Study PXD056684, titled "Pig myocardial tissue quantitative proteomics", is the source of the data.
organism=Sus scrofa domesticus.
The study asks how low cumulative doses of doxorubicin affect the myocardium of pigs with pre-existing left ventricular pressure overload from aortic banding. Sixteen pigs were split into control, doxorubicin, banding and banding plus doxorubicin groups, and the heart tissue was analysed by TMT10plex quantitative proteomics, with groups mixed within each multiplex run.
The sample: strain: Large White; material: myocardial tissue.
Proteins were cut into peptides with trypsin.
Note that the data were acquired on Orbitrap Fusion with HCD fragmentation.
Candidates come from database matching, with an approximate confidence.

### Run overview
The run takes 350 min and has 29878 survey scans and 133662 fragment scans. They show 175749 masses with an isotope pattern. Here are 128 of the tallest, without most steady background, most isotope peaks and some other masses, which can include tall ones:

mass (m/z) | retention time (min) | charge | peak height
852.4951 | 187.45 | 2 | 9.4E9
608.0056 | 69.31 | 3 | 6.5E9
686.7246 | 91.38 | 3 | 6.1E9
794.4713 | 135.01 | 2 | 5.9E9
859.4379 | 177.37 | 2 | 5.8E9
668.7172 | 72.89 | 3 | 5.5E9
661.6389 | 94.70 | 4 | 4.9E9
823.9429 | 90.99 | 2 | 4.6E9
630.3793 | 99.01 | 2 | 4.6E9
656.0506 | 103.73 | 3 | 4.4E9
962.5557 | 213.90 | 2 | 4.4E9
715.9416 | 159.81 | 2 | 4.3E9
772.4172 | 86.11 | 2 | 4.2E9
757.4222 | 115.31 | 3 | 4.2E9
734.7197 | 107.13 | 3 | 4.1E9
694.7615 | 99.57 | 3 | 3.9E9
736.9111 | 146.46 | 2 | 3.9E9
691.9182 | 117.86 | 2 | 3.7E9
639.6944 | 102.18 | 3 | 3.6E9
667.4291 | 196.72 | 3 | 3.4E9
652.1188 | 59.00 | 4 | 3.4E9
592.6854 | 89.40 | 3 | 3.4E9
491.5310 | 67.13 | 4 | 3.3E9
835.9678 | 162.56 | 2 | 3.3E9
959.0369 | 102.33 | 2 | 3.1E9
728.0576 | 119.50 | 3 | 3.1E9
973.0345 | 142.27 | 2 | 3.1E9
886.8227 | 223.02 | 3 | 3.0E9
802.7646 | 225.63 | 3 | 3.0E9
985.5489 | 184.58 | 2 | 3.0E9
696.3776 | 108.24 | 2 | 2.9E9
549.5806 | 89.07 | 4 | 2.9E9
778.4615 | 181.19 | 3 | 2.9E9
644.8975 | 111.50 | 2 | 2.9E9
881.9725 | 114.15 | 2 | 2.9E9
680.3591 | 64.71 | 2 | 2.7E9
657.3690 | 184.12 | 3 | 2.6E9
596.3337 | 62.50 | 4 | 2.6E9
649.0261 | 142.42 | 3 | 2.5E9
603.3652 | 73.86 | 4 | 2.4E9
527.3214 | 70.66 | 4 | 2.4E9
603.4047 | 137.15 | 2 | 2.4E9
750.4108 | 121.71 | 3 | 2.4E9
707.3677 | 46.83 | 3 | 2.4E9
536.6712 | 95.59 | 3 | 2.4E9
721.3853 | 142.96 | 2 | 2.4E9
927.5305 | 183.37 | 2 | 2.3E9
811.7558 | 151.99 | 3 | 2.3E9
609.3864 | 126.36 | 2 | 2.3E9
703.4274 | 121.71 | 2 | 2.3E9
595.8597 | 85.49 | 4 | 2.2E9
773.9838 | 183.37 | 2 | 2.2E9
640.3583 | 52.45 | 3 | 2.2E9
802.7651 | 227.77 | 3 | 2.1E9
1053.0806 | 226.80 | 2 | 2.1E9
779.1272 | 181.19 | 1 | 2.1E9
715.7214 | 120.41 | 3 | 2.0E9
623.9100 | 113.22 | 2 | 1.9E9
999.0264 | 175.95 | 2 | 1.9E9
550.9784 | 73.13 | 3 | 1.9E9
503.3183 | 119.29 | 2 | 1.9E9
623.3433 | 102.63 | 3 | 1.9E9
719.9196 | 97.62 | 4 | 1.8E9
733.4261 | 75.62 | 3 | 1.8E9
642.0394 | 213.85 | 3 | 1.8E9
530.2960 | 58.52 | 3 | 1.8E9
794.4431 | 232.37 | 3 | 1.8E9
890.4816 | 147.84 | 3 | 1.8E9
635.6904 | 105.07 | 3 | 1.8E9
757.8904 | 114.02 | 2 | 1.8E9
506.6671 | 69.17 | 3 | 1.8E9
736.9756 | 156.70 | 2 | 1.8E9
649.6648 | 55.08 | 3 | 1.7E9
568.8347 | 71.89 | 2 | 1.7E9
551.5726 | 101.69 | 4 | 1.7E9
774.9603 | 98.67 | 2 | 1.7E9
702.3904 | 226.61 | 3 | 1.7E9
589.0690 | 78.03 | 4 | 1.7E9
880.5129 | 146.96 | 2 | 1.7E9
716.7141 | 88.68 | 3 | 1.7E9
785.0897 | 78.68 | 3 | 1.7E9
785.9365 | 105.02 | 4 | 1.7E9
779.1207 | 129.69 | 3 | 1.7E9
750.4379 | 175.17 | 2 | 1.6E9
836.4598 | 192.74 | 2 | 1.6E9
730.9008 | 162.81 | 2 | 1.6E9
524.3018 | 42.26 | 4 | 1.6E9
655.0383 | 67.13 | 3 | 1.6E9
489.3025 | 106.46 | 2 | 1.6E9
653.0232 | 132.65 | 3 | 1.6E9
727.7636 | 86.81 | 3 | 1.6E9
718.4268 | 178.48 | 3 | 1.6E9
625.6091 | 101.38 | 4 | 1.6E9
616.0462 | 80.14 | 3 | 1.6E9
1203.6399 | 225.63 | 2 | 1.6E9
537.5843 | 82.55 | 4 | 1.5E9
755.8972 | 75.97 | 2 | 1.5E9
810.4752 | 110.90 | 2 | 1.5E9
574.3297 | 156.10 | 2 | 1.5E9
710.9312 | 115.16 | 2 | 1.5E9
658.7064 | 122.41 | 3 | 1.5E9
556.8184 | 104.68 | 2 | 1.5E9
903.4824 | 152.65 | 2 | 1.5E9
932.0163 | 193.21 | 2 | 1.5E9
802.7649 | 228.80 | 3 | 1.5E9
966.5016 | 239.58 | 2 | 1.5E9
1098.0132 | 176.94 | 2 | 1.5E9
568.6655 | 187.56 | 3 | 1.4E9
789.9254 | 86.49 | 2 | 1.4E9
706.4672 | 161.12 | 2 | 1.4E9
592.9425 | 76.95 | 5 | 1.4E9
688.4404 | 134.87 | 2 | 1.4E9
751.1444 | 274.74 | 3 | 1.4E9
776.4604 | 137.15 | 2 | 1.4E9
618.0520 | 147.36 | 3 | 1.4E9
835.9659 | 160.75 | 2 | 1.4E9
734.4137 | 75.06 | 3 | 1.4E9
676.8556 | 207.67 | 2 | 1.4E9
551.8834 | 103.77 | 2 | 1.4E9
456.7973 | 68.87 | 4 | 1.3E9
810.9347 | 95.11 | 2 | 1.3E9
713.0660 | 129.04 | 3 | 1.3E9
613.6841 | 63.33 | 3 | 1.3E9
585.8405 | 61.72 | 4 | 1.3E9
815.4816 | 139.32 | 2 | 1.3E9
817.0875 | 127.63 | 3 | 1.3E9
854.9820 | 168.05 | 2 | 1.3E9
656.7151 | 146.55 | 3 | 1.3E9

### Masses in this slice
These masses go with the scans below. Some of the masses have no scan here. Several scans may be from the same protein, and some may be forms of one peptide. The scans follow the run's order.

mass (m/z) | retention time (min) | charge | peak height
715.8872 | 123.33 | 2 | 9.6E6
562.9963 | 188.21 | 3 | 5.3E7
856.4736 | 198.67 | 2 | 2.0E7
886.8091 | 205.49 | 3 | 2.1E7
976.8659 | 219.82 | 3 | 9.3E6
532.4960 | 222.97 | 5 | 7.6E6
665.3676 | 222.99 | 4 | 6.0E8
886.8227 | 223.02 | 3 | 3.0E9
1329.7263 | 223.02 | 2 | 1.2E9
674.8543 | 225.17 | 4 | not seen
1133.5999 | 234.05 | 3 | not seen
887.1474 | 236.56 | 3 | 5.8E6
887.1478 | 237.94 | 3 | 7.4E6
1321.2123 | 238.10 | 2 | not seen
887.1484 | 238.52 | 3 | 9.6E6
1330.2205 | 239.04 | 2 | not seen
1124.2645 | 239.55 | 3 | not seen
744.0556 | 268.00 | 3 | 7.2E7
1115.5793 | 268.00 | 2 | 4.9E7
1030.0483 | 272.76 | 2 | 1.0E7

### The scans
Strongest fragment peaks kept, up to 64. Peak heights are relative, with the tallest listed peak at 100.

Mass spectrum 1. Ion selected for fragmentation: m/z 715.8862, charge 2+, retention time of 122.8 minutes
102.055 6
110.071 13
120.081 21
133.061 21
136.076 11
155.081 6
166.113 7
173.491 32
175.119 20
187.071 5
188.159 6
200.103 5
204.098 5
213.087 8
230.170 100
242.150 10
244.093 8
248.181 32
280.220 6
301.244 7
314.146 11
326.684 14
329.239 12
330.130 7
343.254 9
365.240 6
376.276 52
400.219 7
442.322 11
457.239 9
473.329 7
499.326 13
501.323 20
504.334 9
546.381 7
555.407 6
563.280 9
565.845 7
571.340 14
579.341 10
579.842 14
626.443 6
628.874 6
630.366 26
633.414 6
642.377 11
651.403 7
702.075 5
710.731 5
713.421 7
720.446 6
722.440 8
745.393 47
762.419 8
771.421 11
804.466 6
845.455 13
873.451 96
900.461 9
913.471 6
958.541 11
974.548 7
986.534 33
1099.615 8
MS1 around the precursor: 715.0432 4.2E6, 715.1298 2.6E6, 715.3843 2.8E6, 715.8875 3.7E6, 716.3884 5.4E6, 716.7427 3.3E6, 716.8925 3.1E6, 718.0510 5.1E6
Candidates:
* [TMT6plex]-GTLEDQIIQAN (prob. 99%)
From: Myosin-7 (MYH7, P79293)
Peak annotations:
  230.170 intact tag
  873.451 b6
  745.393 b5
  986.534 b7
  630.366 b4
  133.061 y1
  501.323 b3
  845.455 a6
  958.541 a7
  314.146 y3-H2O
  1099.615 b8
  473.329 a3
  102.055 imm. E
  187.071 y2-NH3
  204.098 y2

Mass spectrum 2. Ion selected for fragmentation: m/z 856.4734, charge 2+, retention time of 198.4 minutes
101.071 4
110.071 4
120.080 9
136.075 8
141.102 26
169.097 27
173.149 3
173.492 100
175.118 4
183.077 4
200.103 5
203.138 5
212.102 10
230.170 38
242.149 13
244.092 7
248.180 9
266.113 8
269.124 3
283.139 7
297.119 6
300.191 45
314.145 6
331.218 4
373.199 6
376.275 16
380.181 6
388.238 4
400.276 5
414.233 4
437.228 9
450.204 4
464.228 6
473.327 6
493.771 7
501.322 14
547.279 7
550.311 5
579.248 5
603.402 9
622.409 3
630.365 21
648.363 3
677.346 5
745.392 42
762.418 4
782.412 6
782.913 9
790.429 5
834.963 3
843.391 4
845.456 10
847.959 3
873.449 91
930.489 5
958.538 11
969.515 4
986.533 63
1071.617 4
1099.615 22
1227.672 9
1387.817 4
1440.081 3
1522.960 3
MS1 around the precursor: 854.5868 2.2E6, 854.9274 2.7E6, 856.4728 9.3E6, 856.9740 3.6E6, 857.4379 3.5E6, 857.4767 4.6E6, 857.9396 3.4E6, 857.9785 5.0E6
Against scan 1, the neutral mass is about 281.17 Da heavier. Shared peaks include that scan's b3, b4, b5, b6, b7 and b8. Shifted by that mass: that scan's y1 to 414.233 (y4 here).
Candidates:
* [TMT6plex]-GTLEDQIIQANPAL (prob. 98%)
From: Myosin-7 (MYH7, P79293)
Peak annotations:
  873.449 b6
  986.533 b7
  300.191 y3
  745.392 b5
  230.170 intact tag
  169.097 int PA
  141.102 int PA-CO
  1099.615 b8
  630.365 b4
  501.322 b3
  242.149 int QI
  958.538 a7
  212.102 int NP
  845.456 a6
  1227.672 b9
  244.092 int DQ
  283.139 int ANP
  473.327 a3
  314.145 int QAN
  200.103 int QA
  203.138 y2
  388.238 b2
  101.071 imm. Q
  1071.617 a8
  414.233 y4
  969.515 b7-NH3
  847.959 prec-NH3 2+

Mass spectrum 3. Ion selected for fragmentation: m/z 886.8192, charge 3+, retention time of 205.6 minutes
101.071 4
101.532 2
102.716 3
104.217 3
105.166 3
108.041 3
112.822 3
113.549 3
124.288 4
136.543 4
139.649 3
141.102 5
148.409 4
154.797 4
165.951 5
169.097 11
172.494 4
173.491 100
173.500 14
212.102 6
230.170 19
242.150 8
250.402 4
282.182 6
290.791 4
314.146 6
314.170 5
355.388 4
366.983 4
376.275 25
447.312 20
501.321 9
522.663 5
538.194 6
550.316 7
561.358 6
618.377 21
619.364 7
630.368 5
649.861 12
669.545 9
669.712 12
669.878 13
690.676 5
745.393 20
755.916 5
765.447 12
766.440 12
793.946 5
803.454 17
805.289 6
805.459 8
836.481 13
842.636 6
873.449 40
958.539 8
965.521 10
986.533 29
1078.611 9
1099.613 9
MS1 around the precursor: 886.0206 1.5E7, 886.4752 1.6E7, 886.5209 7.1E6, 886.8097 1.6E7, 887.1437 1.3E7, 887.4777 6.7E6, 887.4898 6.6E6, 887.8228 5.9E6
Against scan 2, this peptide measures about 946.50 Da heavier. Recurring here: scan 2's b3, b4, b5, b6, b7 and b8.
Candidates:
* [TMT6plex]-GTLEDQIIQANPALEAFGNAK[TMT6plex] (prob. 99%)
From: Myosin-7 (MYH7, P79293)
Peak annotations:
  873.449 b6
  986.533 b7
  376.275 y1
  618.377 y4
  745.393 b5
  447.312 y2
  230.170 intact tag
  836.481 y6
  765.447 y5
  965.521 y7
  501.321 b3
  1099.613 b8
  1078.611 y8
  958.539 a7
  561.358 y3
  282.182 int PAL
  314.146 int QAN
  314.170 int ALE
  630.368 b4
  101.071 imm. Q

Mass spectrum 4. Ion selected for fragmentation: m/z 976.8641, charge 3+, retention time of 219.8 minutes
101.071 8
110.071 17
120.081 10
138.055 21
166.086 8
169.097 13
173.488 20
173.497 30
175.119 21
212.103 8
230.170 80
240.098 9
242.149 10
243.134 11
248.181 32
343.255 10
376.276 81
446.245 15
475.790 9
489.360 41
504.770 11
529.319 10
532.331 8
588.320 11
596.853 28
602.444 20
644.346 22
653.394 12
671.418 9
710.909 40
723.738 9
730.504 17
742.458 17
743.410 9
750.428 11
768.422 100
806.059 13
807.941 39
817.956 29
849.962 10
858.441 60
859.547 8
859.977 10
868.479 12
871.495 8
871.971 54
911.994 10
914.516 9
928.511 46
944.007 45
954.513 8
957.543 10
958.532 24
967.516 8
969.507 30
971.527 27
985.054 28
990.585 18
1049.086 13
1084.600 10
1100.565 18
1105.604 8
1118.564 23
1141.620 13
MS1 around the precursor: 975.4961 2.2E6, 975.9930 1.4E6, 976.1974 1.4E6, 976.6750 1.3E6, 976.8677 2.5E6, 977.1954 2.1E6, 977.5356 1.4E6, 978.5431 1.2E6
Candidates:
* [TMT6plex]-EQTPGK[TMT6plex]GTLEDQIIQANPALEAF (prob. 90%)
From: Myosin-7 (MYH7, P79293)
Peak annotations:
  230.170 intact tag
  871.971 b12 2+
  928.511 b13 2+
  807.941 b11 2+
  985.054 b14 2+
  1049.086 b15 2+
  1141.620 b17 2+
  750.428 b10 2+
  588.320 b3
  1084.600 b16 2+
  120.081 imm. F
  166.086 y1
  101.071 imm. Q

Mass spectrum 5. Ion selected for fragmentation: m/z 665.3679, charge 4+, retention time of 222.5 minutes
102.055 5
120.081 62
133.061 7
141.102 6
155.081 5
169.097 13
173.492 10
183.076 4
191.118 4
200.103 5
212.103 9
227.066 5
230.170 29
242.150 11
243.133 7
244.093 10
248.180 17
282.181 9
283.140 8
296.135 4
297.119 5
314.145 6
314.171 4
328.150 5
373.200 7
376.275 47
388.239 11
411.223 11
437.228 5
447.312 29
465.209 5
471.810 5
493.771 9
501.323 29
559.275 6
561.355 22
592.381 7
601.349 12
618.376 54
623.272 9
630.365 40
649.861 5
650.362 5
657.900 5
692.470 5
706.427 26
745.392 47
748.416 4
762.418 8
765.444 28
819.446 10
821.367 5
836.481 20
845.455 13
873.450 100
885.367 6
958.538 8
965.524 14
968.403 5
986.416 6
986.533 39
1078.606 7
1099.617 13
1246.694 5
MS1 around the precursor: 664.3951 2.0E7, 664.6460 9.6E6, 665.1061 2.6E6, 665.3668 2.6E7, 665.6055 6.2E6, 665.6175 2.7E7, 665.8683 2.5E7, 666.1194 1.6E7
The same neutral mass as scan 3, at another charge, but 17 min later. Recurring here: that scan's y1, y2, y3, y4, y5, y6, y7 and y8.
Candidates:
* [TMT6plex]-GTLEDQIIQANPALEAFGNAK[TMT6plex] (prob. 99%)
From: Myosin-7 (MYH7, P79293)
Peak annotations:
  873.450 b6
  120.081 imm. F
  618.376 y4
  376.275 y1
  745.392 b5
  630.365 b4
  986.533 b7
  447.312 y2
  501.323 b3
  230.170 intact tag
  765.444 y5
  561.355 y3
  836.481 y6
  965.524 y7
  845.455 a6
  169.097 int PA
  1099.617 b8
  601.349 y4-NH3
  388.239 b2
  242.150 int QI
  411.223 int PALE
  244.093 int DQ
  282.181 int PAL
  212.103 int NP
  958.538 a7
  283.140 int ANP
  243.133 int LE
  1078.606 y8
  314.145 int QAN
  141.102 int PA-CO
  1246.694 y10
  200.103 int QA
  102.055 imm. E
  748.416 y5-NH3
  314.171 int ALE

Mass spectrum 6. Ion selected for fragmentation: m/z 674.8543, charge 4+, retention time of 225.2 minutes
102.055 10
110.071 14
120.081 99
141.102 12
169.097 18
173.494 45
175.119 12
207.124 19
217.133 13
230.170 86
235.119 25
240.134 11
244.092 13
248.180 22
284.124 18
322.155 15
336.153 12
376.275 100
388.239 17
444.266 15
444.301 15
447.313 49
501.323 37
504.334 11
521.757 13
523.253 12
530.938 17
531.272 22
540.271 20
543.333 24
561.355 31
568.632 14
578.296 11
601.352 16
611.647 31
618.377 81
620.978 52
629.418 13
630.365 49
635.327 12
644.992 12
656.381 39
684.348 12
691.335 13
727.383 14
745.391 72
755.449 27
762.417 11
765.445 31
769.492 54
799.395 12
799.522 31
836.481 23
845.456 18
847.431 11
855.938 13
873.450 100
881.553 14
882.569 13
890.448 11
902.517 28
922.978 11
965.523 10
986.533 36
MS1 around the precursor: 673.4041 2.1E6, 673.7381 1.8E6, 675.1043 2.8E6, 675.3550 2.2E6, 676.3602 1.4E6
Relative to scan 5, this peptide measures about 37.95 Da heavier. Shared peaks include that scan's b6, b7, y1, y2, y3, y4, y5 and y6.
Candidates:
* [TMT6plex]-GTLEDQIIQANPALEAFGNAK[TMT6plex] with a calcium ion in place of two protons (+37.947 Da) (unlocalised) (prob. 90%)
From: Myosin-7 (MYH7, P79293)
Peak annotations:
  376.275 y1
  873.450 b6
  120.081 imm. F
  230.170 intact tag
  618.377 y4
  745.391 b5
  630.365 b4
  447.313 y2
  501.323 b3
  986.533 b7
  561.355 y3
  765.445 y5
  836.481 y6
  845.456 a6
  169.097 int PA
  388.239 b2
  601.352 y4-NH3
  727.383 b5-H2O
  244.092 int DQ
  855.938 y14 2+
  691.335 y11-NH3 2+
  141.102 int PA-CO
  799.395 y13 2+
  847.431 y14-NH3 2+
  102.055 imm. E

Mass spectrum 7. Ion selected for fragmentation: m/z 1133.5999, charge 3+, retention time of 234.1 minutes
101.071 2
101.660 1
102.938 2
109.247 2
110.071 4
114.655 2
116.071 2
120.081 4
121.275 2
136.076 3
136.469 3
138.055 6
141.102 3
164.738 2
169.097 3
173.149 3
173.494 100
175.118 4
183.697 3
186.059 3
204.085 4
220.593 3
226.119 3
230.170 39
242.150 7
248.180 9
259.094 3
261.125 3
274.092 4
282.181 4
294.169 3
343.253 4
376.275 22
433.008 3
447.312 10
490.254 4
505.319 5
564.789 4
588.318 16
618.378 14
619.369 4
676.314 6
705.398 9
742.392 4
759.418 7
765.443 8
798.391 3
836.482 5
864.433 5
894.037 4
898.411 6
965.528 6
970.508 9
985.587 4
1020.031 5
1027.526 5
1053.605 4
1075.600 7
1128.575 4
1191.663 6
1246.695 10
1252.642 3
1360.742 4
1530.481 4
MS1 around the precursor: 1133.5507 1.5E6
Compared with scan 5, the neutral mass is about 740.34 Da heavier. The peaks in common include scan 5's y1, y2, y4, y5, y6, y7 and y10. Shifted by that mass: scan 5's b2 to 1128.575 (b8 here).
Candidates:
* [TMT6plex]-EQTPGK[Succinyl]GTLEDQIIQANPALEAFGNAK[TMT6plex] (prob. 90%)
From: Myosin-7 (MYH7, P79293)
Peak annotations:
  230.170 intact tag
  376.275 y1
  588.318 b3
  618.378 y4
  1246.695 y10
  447.312 y2
  970.508 b6
  765.443 y5
  965.528 y7
  836.482 y6
  1020.031 b16 2+
  1027.526 b7
  1128.575 b8
  1360.742 y11
  564.789 b8 2+
  282.181 int PAL
  742.392 b5
  120.081 imm. F
  798.391 b12-H2O 2+
  101.071 imm. Q

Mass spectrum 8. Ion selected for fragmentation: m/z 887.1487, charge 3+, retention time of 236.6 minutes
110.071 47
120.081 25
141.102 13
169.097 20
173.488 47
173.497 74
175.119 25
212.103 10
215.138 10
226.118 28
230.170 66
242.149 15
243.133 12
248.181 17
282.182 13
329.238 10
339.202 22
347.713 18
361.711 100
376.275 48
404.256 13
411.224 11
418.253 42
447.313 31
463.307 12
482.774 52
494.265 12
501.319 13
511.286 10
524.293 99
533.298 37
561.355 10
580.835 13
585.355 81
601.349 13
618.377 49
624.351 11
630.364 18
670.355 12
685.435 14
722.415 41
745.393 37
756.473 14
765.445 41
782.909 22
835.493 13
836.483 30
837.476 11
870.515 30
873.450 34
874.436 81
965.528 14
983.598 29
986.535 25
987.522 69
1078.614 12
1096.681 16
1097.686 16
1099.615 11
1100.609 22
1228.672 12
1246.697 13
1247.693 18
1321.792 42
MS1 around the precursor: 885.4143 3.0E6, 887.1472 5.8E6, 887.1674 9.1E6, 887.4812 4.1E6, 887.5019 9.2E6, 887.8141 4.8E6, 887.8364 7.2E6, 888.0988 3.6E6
Against scan 5, this peptide measures about 0.98 Da heavier. Recurring here: that scan's y2, y3, y4, y5, y6, y7, y8 and y10. Shifted by that mass: that scan's b6 to 874.436, b7 to 987.522, b8 to 1100.609.
Candidates:
* [TMT6plex]-GTLEDQ[Deamidated]IIQANPALEAFGNAK[TMT6plex] (prob. 95%)
From: Myosin-7 (MYH7, P79293)
Peak annotations:
  874.436 b6
  987.522 b7
  230.170 intact tag
  618.377 y4
  376.275 y1
  765.445 y5
  745.393 b5
  447.313 y2
  836.483 y6
  120.081 imm. F
  1100.609 b8
  1247.693 y10 iso1
  630.364 b4
  965.528 y7
  501.319 b3
  1246.697 y10
  282.182 int PAL
  601.349 y4-NH3
  1228.672 b9
  1078.614 y8
  411.224 int PALE
  561.355 y3

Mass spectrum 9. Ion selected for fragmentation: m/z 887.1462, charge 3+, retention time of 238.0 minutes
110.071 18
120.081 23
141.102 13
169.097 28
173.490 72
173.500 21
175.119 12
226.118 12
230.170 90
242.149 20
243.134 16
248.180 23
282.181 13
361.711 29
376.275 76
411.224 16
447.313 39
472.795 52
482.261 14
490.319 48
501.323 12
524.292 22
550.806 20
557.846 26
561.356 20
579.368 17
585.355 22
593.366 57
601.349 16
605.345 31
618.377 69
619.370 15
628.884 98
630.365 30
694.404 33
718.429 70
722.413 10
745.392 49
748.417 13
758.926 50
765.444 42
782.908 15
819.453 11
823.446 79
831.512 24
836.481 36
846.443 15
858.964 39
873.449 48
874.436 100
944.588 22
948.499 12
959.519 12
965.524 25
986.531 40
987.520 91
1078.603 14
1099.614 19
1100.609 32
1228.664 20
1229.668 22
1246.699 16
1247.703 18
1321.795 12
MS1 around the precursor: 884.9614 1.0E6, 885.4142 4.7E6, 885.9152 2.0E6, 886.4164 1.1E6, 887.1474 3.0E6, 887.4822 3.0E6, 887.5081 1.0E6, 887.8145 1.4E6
The same precursor as scan 8. The peaks in common include scan 8's y2, y3, y4, y5, y6, y7, y8 and y10.
Candidates:
* [TMT6plex]-GTLEDQ[Deamidated]IIQANPALEAFGNAK[TMT6plex] (prob. 90%)
* [TMT6plex]-GTLEDQIIQ[Deamidated]ANPALEAFGNAK[TMT6plex] (prob. 5%)
These differ only in where the modification sits.
From: Myosin-7 (MYH7, P79293)
Peak annotations, taking the likeliest candidate:
  874.436 b6
  987.520 b7
  230.170 intact tag
  376.275 y1
  618.377 y4
  745.392 b5
  765.444 y5
  447.313 y2
  836.481 y6
  1100.609 b8
  630.365 b4
  965.524 y7
  120.081 imm. F
  1229.668 y10-NH3
  1228.664 b9
  561.356 y3
  1247.703 y10 iso1
  1246.699 y10
  601.349 y4-NH3
  411.224 int PALE
  846.443 a6
  482.261 int PALEA
  1078.603 y8
  282.181 int PAL
  748.417 y5-NH3
  948.499 y7-NH3
  501.323 b3
  959.519 a7
  819.453 y6-NH3

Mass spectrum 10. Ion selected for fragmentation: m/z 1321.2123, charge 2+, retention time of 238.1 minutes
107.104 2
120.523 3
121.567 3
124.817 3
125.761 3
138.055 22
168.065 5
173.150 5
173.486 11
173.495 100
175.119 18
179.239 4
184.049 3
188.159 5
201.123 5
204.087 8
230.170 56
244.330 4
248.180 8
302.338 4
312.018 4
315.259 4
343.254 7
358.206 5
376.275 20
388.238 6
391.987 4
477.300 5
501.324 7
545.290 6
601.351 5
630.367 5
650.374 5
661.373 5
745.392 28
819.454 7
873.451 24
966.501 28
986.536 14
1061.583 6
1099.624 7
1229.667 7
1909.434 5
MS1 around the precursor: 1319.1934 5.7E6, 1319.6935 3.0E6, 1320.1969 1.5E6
Compared with scan 3, this peptide measures about 17.03 Da lighter. The peaks in common include that scan's b3, b4, b5, b6, b7, b8 and y1. Shifted by that mass: scan 3's y4 to 601.351, y6 to 819.454, y8 to 1061.583.
Candidates:
* [TMT6plex]-GTLEDQIIQANPALEAFGN[Ammonia-loss]AK[TMT6plex] (prob. 70%)
* none of these (prob. 30%)
From: Myosin-7 (MYH7, P79293), if the peptide is right
Peak annotations:
  230.170 intact tag
  745.392 b5
  873.451 b6
  376.275 y1
  986.536 b7
  819.454 y6
  1229.667 y10
  1099.624 b8
  501.324 b3
  1061.583 y8
  388.238 b2
  601.351 y4
  630.367 b4

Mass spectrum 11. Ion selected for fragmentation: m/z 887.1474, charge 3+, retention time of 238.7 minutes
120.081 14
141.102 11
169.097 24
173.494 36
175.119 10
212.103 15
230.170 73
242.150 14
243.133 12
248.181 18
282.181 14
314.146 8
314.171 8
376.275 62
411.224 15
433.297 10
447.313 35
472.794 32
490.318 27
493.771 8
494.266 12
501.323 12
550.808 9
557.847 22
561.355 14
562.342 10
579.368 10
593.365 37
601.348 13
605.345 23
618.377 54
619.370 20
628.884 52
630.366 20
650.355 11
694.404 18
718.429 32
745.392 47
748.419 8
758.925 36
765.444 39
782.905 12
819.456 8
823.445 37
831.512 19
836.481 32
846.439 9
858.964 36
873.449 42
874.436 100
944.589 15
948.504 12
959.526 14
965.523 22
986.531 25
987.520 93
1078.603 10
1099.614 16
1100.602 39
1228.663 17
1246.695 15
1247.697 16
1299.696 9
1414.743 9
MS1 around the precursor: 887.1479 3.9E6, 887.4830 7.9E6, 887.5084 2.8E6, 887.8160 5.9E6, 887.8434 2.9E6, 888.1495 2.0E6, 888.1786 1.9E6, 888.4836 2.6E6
The same precursor as scan 9. Recurring here: scan 9's y2, y3, y4, y5, y6, y7, y8 and y10.
Candidates:
* [TMT6plex]-GTLEDQ[Deamidated]IIQANPALEAFGNAK[TMT6plex] (prob. 95%)
From: Myosin-7 (MYH7, P79293)
Peak annotations:
  874.436 b6
  987.520 b7
  230.170 intact tag
  376.275 y1
  618.377 y4
  745.392 b5
  765.444 y5
  1100.602 b8
  447.313 y2
  836.481 y6
  169.097 int PA
  965.523 y7
  630.366 b4
  1228.663 b9
  1247.697 y10 iso1
  212.103 int NP
  411.224 int PALE
  1246.695 y10
  282.181 int PAL
  120.081 imm. F
  561.355 y3
  959.526 a7
  242.150 int IQ
  601.348 y4-NH3
  501.323 b3
  948.504 y7-NH3
  243.133 int LE
  141.102 int PA-CO
  1078.603 y8
  846.439 a6
  1414.743 y12-NH3
  1299.696 b10
  314.146 int QAN
  314.171 int ALE
  748.419 y5-NH3
  819.456 y6-NH3

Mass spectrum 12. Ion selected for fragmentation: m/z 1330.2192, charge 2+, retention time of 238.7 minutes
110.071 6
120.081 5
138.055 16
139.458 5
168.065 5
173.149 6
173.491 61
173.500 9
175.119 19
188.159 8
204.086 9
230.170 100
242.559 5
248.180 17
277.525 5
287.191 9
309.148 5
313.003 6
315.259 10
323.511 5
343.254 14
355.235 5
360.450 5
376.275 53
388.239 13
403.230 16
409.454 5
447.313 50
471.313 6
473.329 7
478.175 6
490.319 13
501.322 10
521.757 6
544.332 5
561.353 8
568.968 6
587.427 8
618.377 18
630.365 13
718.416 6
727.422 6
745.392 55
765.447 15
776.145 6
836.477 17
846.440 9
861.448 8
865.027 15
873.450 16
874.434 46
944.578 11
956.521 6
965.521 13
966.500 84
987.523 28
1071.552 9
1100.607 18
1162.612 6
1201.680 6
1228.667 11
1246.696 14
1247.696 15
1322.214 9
Same neutral mass as scan 8, at another charge, but 2 min later. Shared peaks include scan 8's y1, y2, y3, y4, y5, y6, y7 and y10.
Candidates:
* [TMT6plex]-GTLEDQ[Deamidated]IIQANPALEAFGNAK[TMT6plex] (prob. 98%)
From: Myosin-7 (MYH7, P79293)
Peak annotations:
  230.170 intact tag
  745.392 b5
  376.275 y1
  447.313 y2
  874.434 b6
  987.523 b7
  618.377 y4
  1100.607 b8
  836.477 y6
  1247.696 y10 iso1
  765.447 y5
  1246.696 y10
  630.365 b4
  388.239 b2
  965.521 y7
  1228.667 b9
  501.322 b3
  1071.552 y18-NH3 2+
  287.191 b1
  846.440 a6
  561.353 y3
  473.329 a3
  120.081 imm. F
  355.235 int IIQ
  544.332 y3-NH3

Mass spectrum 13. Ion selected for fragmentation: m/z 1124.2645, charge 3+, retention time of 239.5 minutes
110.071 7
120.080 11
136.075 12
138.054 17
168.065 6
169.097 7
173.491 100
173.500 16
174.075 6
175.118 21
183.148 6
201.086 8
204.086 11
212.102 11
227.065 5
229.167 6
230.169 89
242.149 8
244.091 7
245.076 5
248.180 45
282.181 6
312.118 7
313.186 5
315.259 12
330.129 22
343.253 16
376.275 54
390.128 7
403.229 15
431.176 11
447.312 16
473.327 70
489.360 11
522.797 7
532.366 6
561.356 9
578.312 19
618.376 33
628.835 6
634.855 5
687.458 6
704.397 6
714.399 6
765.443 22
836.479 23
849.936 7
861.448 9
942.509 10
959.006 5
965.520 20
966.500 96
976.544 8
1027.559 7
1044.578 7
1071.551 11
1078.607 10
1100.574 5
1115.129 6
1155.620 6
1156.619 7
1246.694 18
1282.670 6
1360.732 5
Against scan 7, this peptide measures about 28.01 Da lighter. The peaks in common include scan 7's y1, y2, y4, y5, y6, y7, y10 and y11. Shifted by that mass: that scan's b6 to 942.509, b8 to 1100.574.
Candidates:
* [TMT6plex]-EQTPGK[Lactyl]GTLEDQIIQANPALEAFGNAK[TMT6plex] (prob. 75%)
* none of these (prob. 25%)
From: Myosin-7 (MYH7, P79293), if the peptide is right
Peak annotations:
  230.169 intact tag
  376.275 y1
  618.376 y4
  836.479 y6
  765.443 y5
  965.520 y7
  1246.694 y10
  447.312 y2
  120.080 imm. F
  942.509 b6
  1078.607 y8
  561.356 y3
  849.936 b13 2+
  282.181 int PAL
  313.186 int IQA
  1360.732 y11
  1100.574 b8

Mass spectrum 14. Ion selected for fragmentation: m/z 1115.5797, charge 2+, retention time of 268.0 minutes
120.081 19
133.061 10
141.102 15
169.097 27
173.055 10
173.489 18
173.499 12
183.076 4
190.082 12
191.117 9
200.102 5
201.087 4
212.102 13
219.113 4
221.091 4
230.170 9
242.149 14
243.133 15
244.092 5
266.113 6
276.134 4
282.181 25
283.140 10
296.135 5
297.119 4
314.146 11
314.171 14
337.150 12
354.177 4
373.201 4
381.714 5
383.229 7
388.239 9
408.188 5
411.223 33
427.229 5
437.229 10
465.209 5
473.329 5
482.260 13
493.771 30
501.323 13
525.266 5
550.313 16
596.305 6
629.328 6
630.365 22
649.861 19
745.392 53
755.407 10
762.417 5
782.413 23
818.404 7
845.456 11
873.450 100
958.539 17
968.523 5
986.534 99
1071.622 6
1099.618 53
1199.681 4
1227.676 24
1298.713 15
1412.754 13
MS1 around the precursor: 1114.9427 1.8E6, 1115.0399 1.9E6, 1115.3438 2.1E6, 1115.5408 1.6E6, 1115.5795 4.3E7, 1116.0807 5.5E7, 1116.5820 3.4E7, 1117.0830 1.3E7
Against scan 3, this peptide measures about 428.29 Da lighter. Recurring here: scan 3's b3, b4, b5, b6, b7 and b8. Shifted by that mass: scan 3's y4 to 190.082 (y2 here), y5 to 337.150 (y3 here), y6 to 408.188 (y4 here).
Candidates:
* [TMT6plex]-GTLEDQIIQANPALEAFGN (prob. 99%)
From: Myosin-7 (MYH7, P79293)
Peak annotations:
  873.450 b6
  986.534 b7
  745.392 b5
  1099.618 b8
  411.223 int PALE
  169.097 int PA
  282.181 int PAL
  1227.676 b9
  630.365 b4
  120.081 imm. F
  958.539 a7
  1298.713 b10
  141.102 int PA-CO
  243.133 int LE
  314.171 int ALE
  242.149 int QI
  1412.754 b11
  482.260 int PALEA
  212.102 int NP
  501.323 b3
  337.150 y3
  190.082 y2
  314.146 int QAN
  845.456 a6
  133.061 y1
  283.140 int ANP
  173.055 y2-NH3
  230.170 intact tag
  191.117 int AF-CO
  388.239 b2
  818.404 y8
  1071.622 a8
  629.328 int PALEAF
  408.188 y4
  244.092 int DQ
  968.523 b7-H2O
  200.102 int QA
  427.229 int IQAN
  473.329 a3
  276.134 int AFG
  183.076 int EA-H2O
  219.113 int AF
  201.087 int EA
  354.177 int ANPA
  1199.681 a9

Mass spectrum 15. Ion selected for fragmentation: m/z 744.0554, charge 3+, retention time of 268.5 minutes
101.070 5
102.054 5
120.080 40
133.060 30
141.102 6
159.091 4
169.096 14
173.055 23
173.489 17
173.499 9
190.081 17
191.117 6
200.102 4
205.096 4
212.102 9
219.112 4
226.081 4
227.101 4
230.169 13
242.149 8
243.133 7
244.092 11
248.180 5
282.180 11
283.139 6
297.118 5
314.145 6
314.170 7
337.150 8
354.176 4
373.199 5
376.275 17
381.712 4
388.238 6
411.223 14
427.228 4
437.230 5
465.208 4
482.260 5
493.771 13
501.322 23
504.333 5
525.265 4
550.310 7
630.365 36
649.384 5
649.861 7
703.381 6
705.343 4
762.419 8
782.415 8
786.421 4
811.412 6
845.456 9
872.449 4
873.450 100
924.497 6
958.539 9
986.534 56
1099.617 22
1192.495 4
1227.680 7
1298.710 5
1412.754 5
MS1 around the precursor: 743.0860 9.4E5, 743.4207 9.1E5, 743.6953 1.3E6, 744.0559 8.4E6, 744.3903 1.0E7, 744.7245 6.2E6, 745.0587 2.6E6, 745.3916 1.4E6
The same neutral mass as scan 14, in a different charge state. Shared peaks include that scan's b7, b8, b9, b10, b11, y1, y2 and y3.
Candidates:
* [TMT6plex]-GTLEDQIIQANPALEAFGN (prob. 99%)
From: Myosin-7 (MYH7, P79293)
Peak annotations:
  873.450 b6
  986.534 b7
  120.080 imm. F
  630.365 b4
  133.060 y1
  173.055 y2-NH3
  501.322 b3
  1099.617 b8
  190.081 y2
  411.223 int PALE
  169.096 int PA
  230.169 intact tag
  282.180 int PAL
  244.092 int DQ
  845.456 a6
  958.539 a7
  212.102 int NP
  337.150 y3
  242.149 int QI
  1227.680 b9
  243.133 int LE
  314.170 int ALE
  141.102 int PA-CO
  388.238 b2
  283.139 int ANP
  314.145 int QAN
  191.117 int AF-CO
  482.260 int PALEA
  1412.754 b11
  102.054 imm. E
  1298.710 b10
  101.070 imm. Q
  354.176 int ANPA
  205.096 int FG
  219.112 int AF
  200.102 int QA
  427.228 int IQAN

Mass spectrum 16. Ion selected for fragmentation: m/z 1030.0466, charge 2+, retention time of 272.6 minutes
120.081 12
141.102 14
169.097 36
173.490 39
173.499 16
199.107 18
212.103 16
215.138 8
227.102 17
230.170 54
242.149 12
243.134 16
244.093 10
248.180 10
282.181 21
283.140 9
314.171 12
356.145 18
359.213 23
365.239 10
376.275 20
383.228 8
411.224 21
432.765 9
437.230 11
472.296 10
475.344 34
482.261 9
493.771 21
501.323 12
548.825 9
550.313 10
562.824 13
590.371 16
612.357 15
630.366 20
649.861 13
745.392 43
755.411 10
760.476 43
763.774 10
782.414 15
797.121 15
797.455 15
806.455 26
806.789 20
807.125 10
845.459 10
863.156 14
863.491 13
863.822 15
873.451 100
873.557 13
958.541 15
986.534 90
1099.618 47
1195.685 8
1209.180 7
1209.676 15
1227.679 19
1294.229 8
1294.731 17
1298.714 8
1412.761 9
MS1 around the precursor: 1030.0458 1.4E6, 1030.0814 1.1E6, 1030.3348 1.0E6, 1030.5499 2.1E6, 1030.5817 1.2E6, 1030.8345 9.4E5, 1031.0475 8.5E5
Relative to scan 15, the neutral mass is about 171.07 Da lighter. Shared peaks include that scan's b3, b4, b6, b7, b8, b9, b10 and b11.
Candidates:
* [TMT6plex]-GTLEDQIIQANPALEAF (prob. 99%)
From: Myosin-7 (MYH7, P79293)
Peak annotations:
  873.451 b6
  986.534 b7
  230.170 intact tag
  1099.618 b8
  745.392 b5
  282.181 int PAL
  411.224 int PALE
  630.366 b4
  1227.679 b9
  612.357 b4-H2O
  958.541 a7
  1209.676 b9-H2O
  501.323 b3
  314.171 int ALE
  120.081 imm. F
  845.459 a6
  283.140 int ANP
  1412.761 b11
  482.261 int PALEA
  1298.714 b10

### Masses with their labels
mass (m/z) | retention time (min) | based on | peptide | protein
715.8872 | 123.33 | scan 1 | [TMT6plex]-GTLEDQIIQAN | MYH7
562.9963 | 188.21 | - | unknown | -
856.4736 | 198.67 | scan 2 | [TMT6plex]-GTLEDQIIQANPAL | MYH7
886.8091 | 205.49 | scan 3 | [TMT6plex]-GTLEDQIIQANPALEAFGNAK[TMT6plex] | MYH7
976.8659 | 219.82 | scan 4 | [TMT6plex]-EQTPGK[TMT6plex]GTLEDQIIQANPALEAF | MYH7
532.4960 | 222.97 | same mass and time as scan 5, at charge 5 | [TMT6plex]-GTLEDQIIQANPALEAFGNAK[TMT6plex] | MYH7
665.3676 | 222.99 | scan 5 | [TMT6plex]-GTLEDQIIQANPALEAFGNAK[TMT6plex] | MYH7
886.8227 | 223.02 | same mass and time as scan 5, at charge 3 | [TMT6plex]-GTLEDQIIQANPALEAFGNAK[TMT6plex] | MYH7
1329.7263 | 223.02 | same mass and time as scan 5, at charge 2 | [TMT6plex]-GTLEDQIIQANPALEAFGNAK[TMT6plex] | MYH7
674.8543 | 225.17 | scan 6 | [TMT6plex]-GTLEDQIIQANPALEAFGNAK[TMT6plex] with a calcium ion in place of two protons (+37.947 Da); the site is not settled | MYH7
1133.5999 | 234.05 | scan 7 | [TMT6plex]-EQTPGK[Succinyl]GTLEDQIIQANPALEAFGNAK[TMT6plex] | MYH7
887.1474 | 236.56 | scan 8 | [TMT6plex]-GTLEDQ[Deamidated]IIQANPALEAFGNAK[TMT6plex] | MYH7
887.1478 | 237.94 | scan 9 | [TMT6plex]-GTLEDQ[Deamidated]IIQANPALEAFGNAK[TMT6plex] (site uncertain) | MYH7
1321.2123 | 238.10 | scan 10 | [TMT6plex]-GTLEDQIIQANPALEAFGN[Ammonia-loss]AK[TMT6plex] (uncertain) | MYH7, if the peptide is right
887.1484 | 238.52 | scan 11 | [TMT6plex]-GTLEDQ[Deamidated]IIQANPALEAFGNAK[TMT6plex] | MYH7
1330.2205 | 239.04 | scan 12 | [TMT6plex]-GTLEDQ[Deamidated]IIQANPALEAFGNAK[TMT6plex] | MYH7
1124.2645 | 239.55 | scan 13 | [TMT6plex]-EQTPGK[Lactyl]GTLEDQIIQANPALEAFGNAK[TMT6plex] (uncertain) | MYH7, if the peptide is right
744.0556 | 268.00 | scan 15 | [TMT6plex]-GTLEDQIIQANPALEAFGN | MYH7
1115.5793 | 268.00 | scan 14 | [TMT6plex]-GTLEDQIIQANPALEAFGN | MYH7
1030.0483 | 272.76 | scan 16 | [TMT6plex]-GTLEDQIIQANPALEAF | MYH7

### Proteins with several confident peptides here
- Scans 1, 2, 3, 4, 5, 6, 7, 8, 9, 11, 12, 14, 15 and 16: 7 peptides of Myosin-7 (MYH7, P79293). These scans cover residues 208-234 of its 1935 residues. Scans 10 and 13 may belong here too.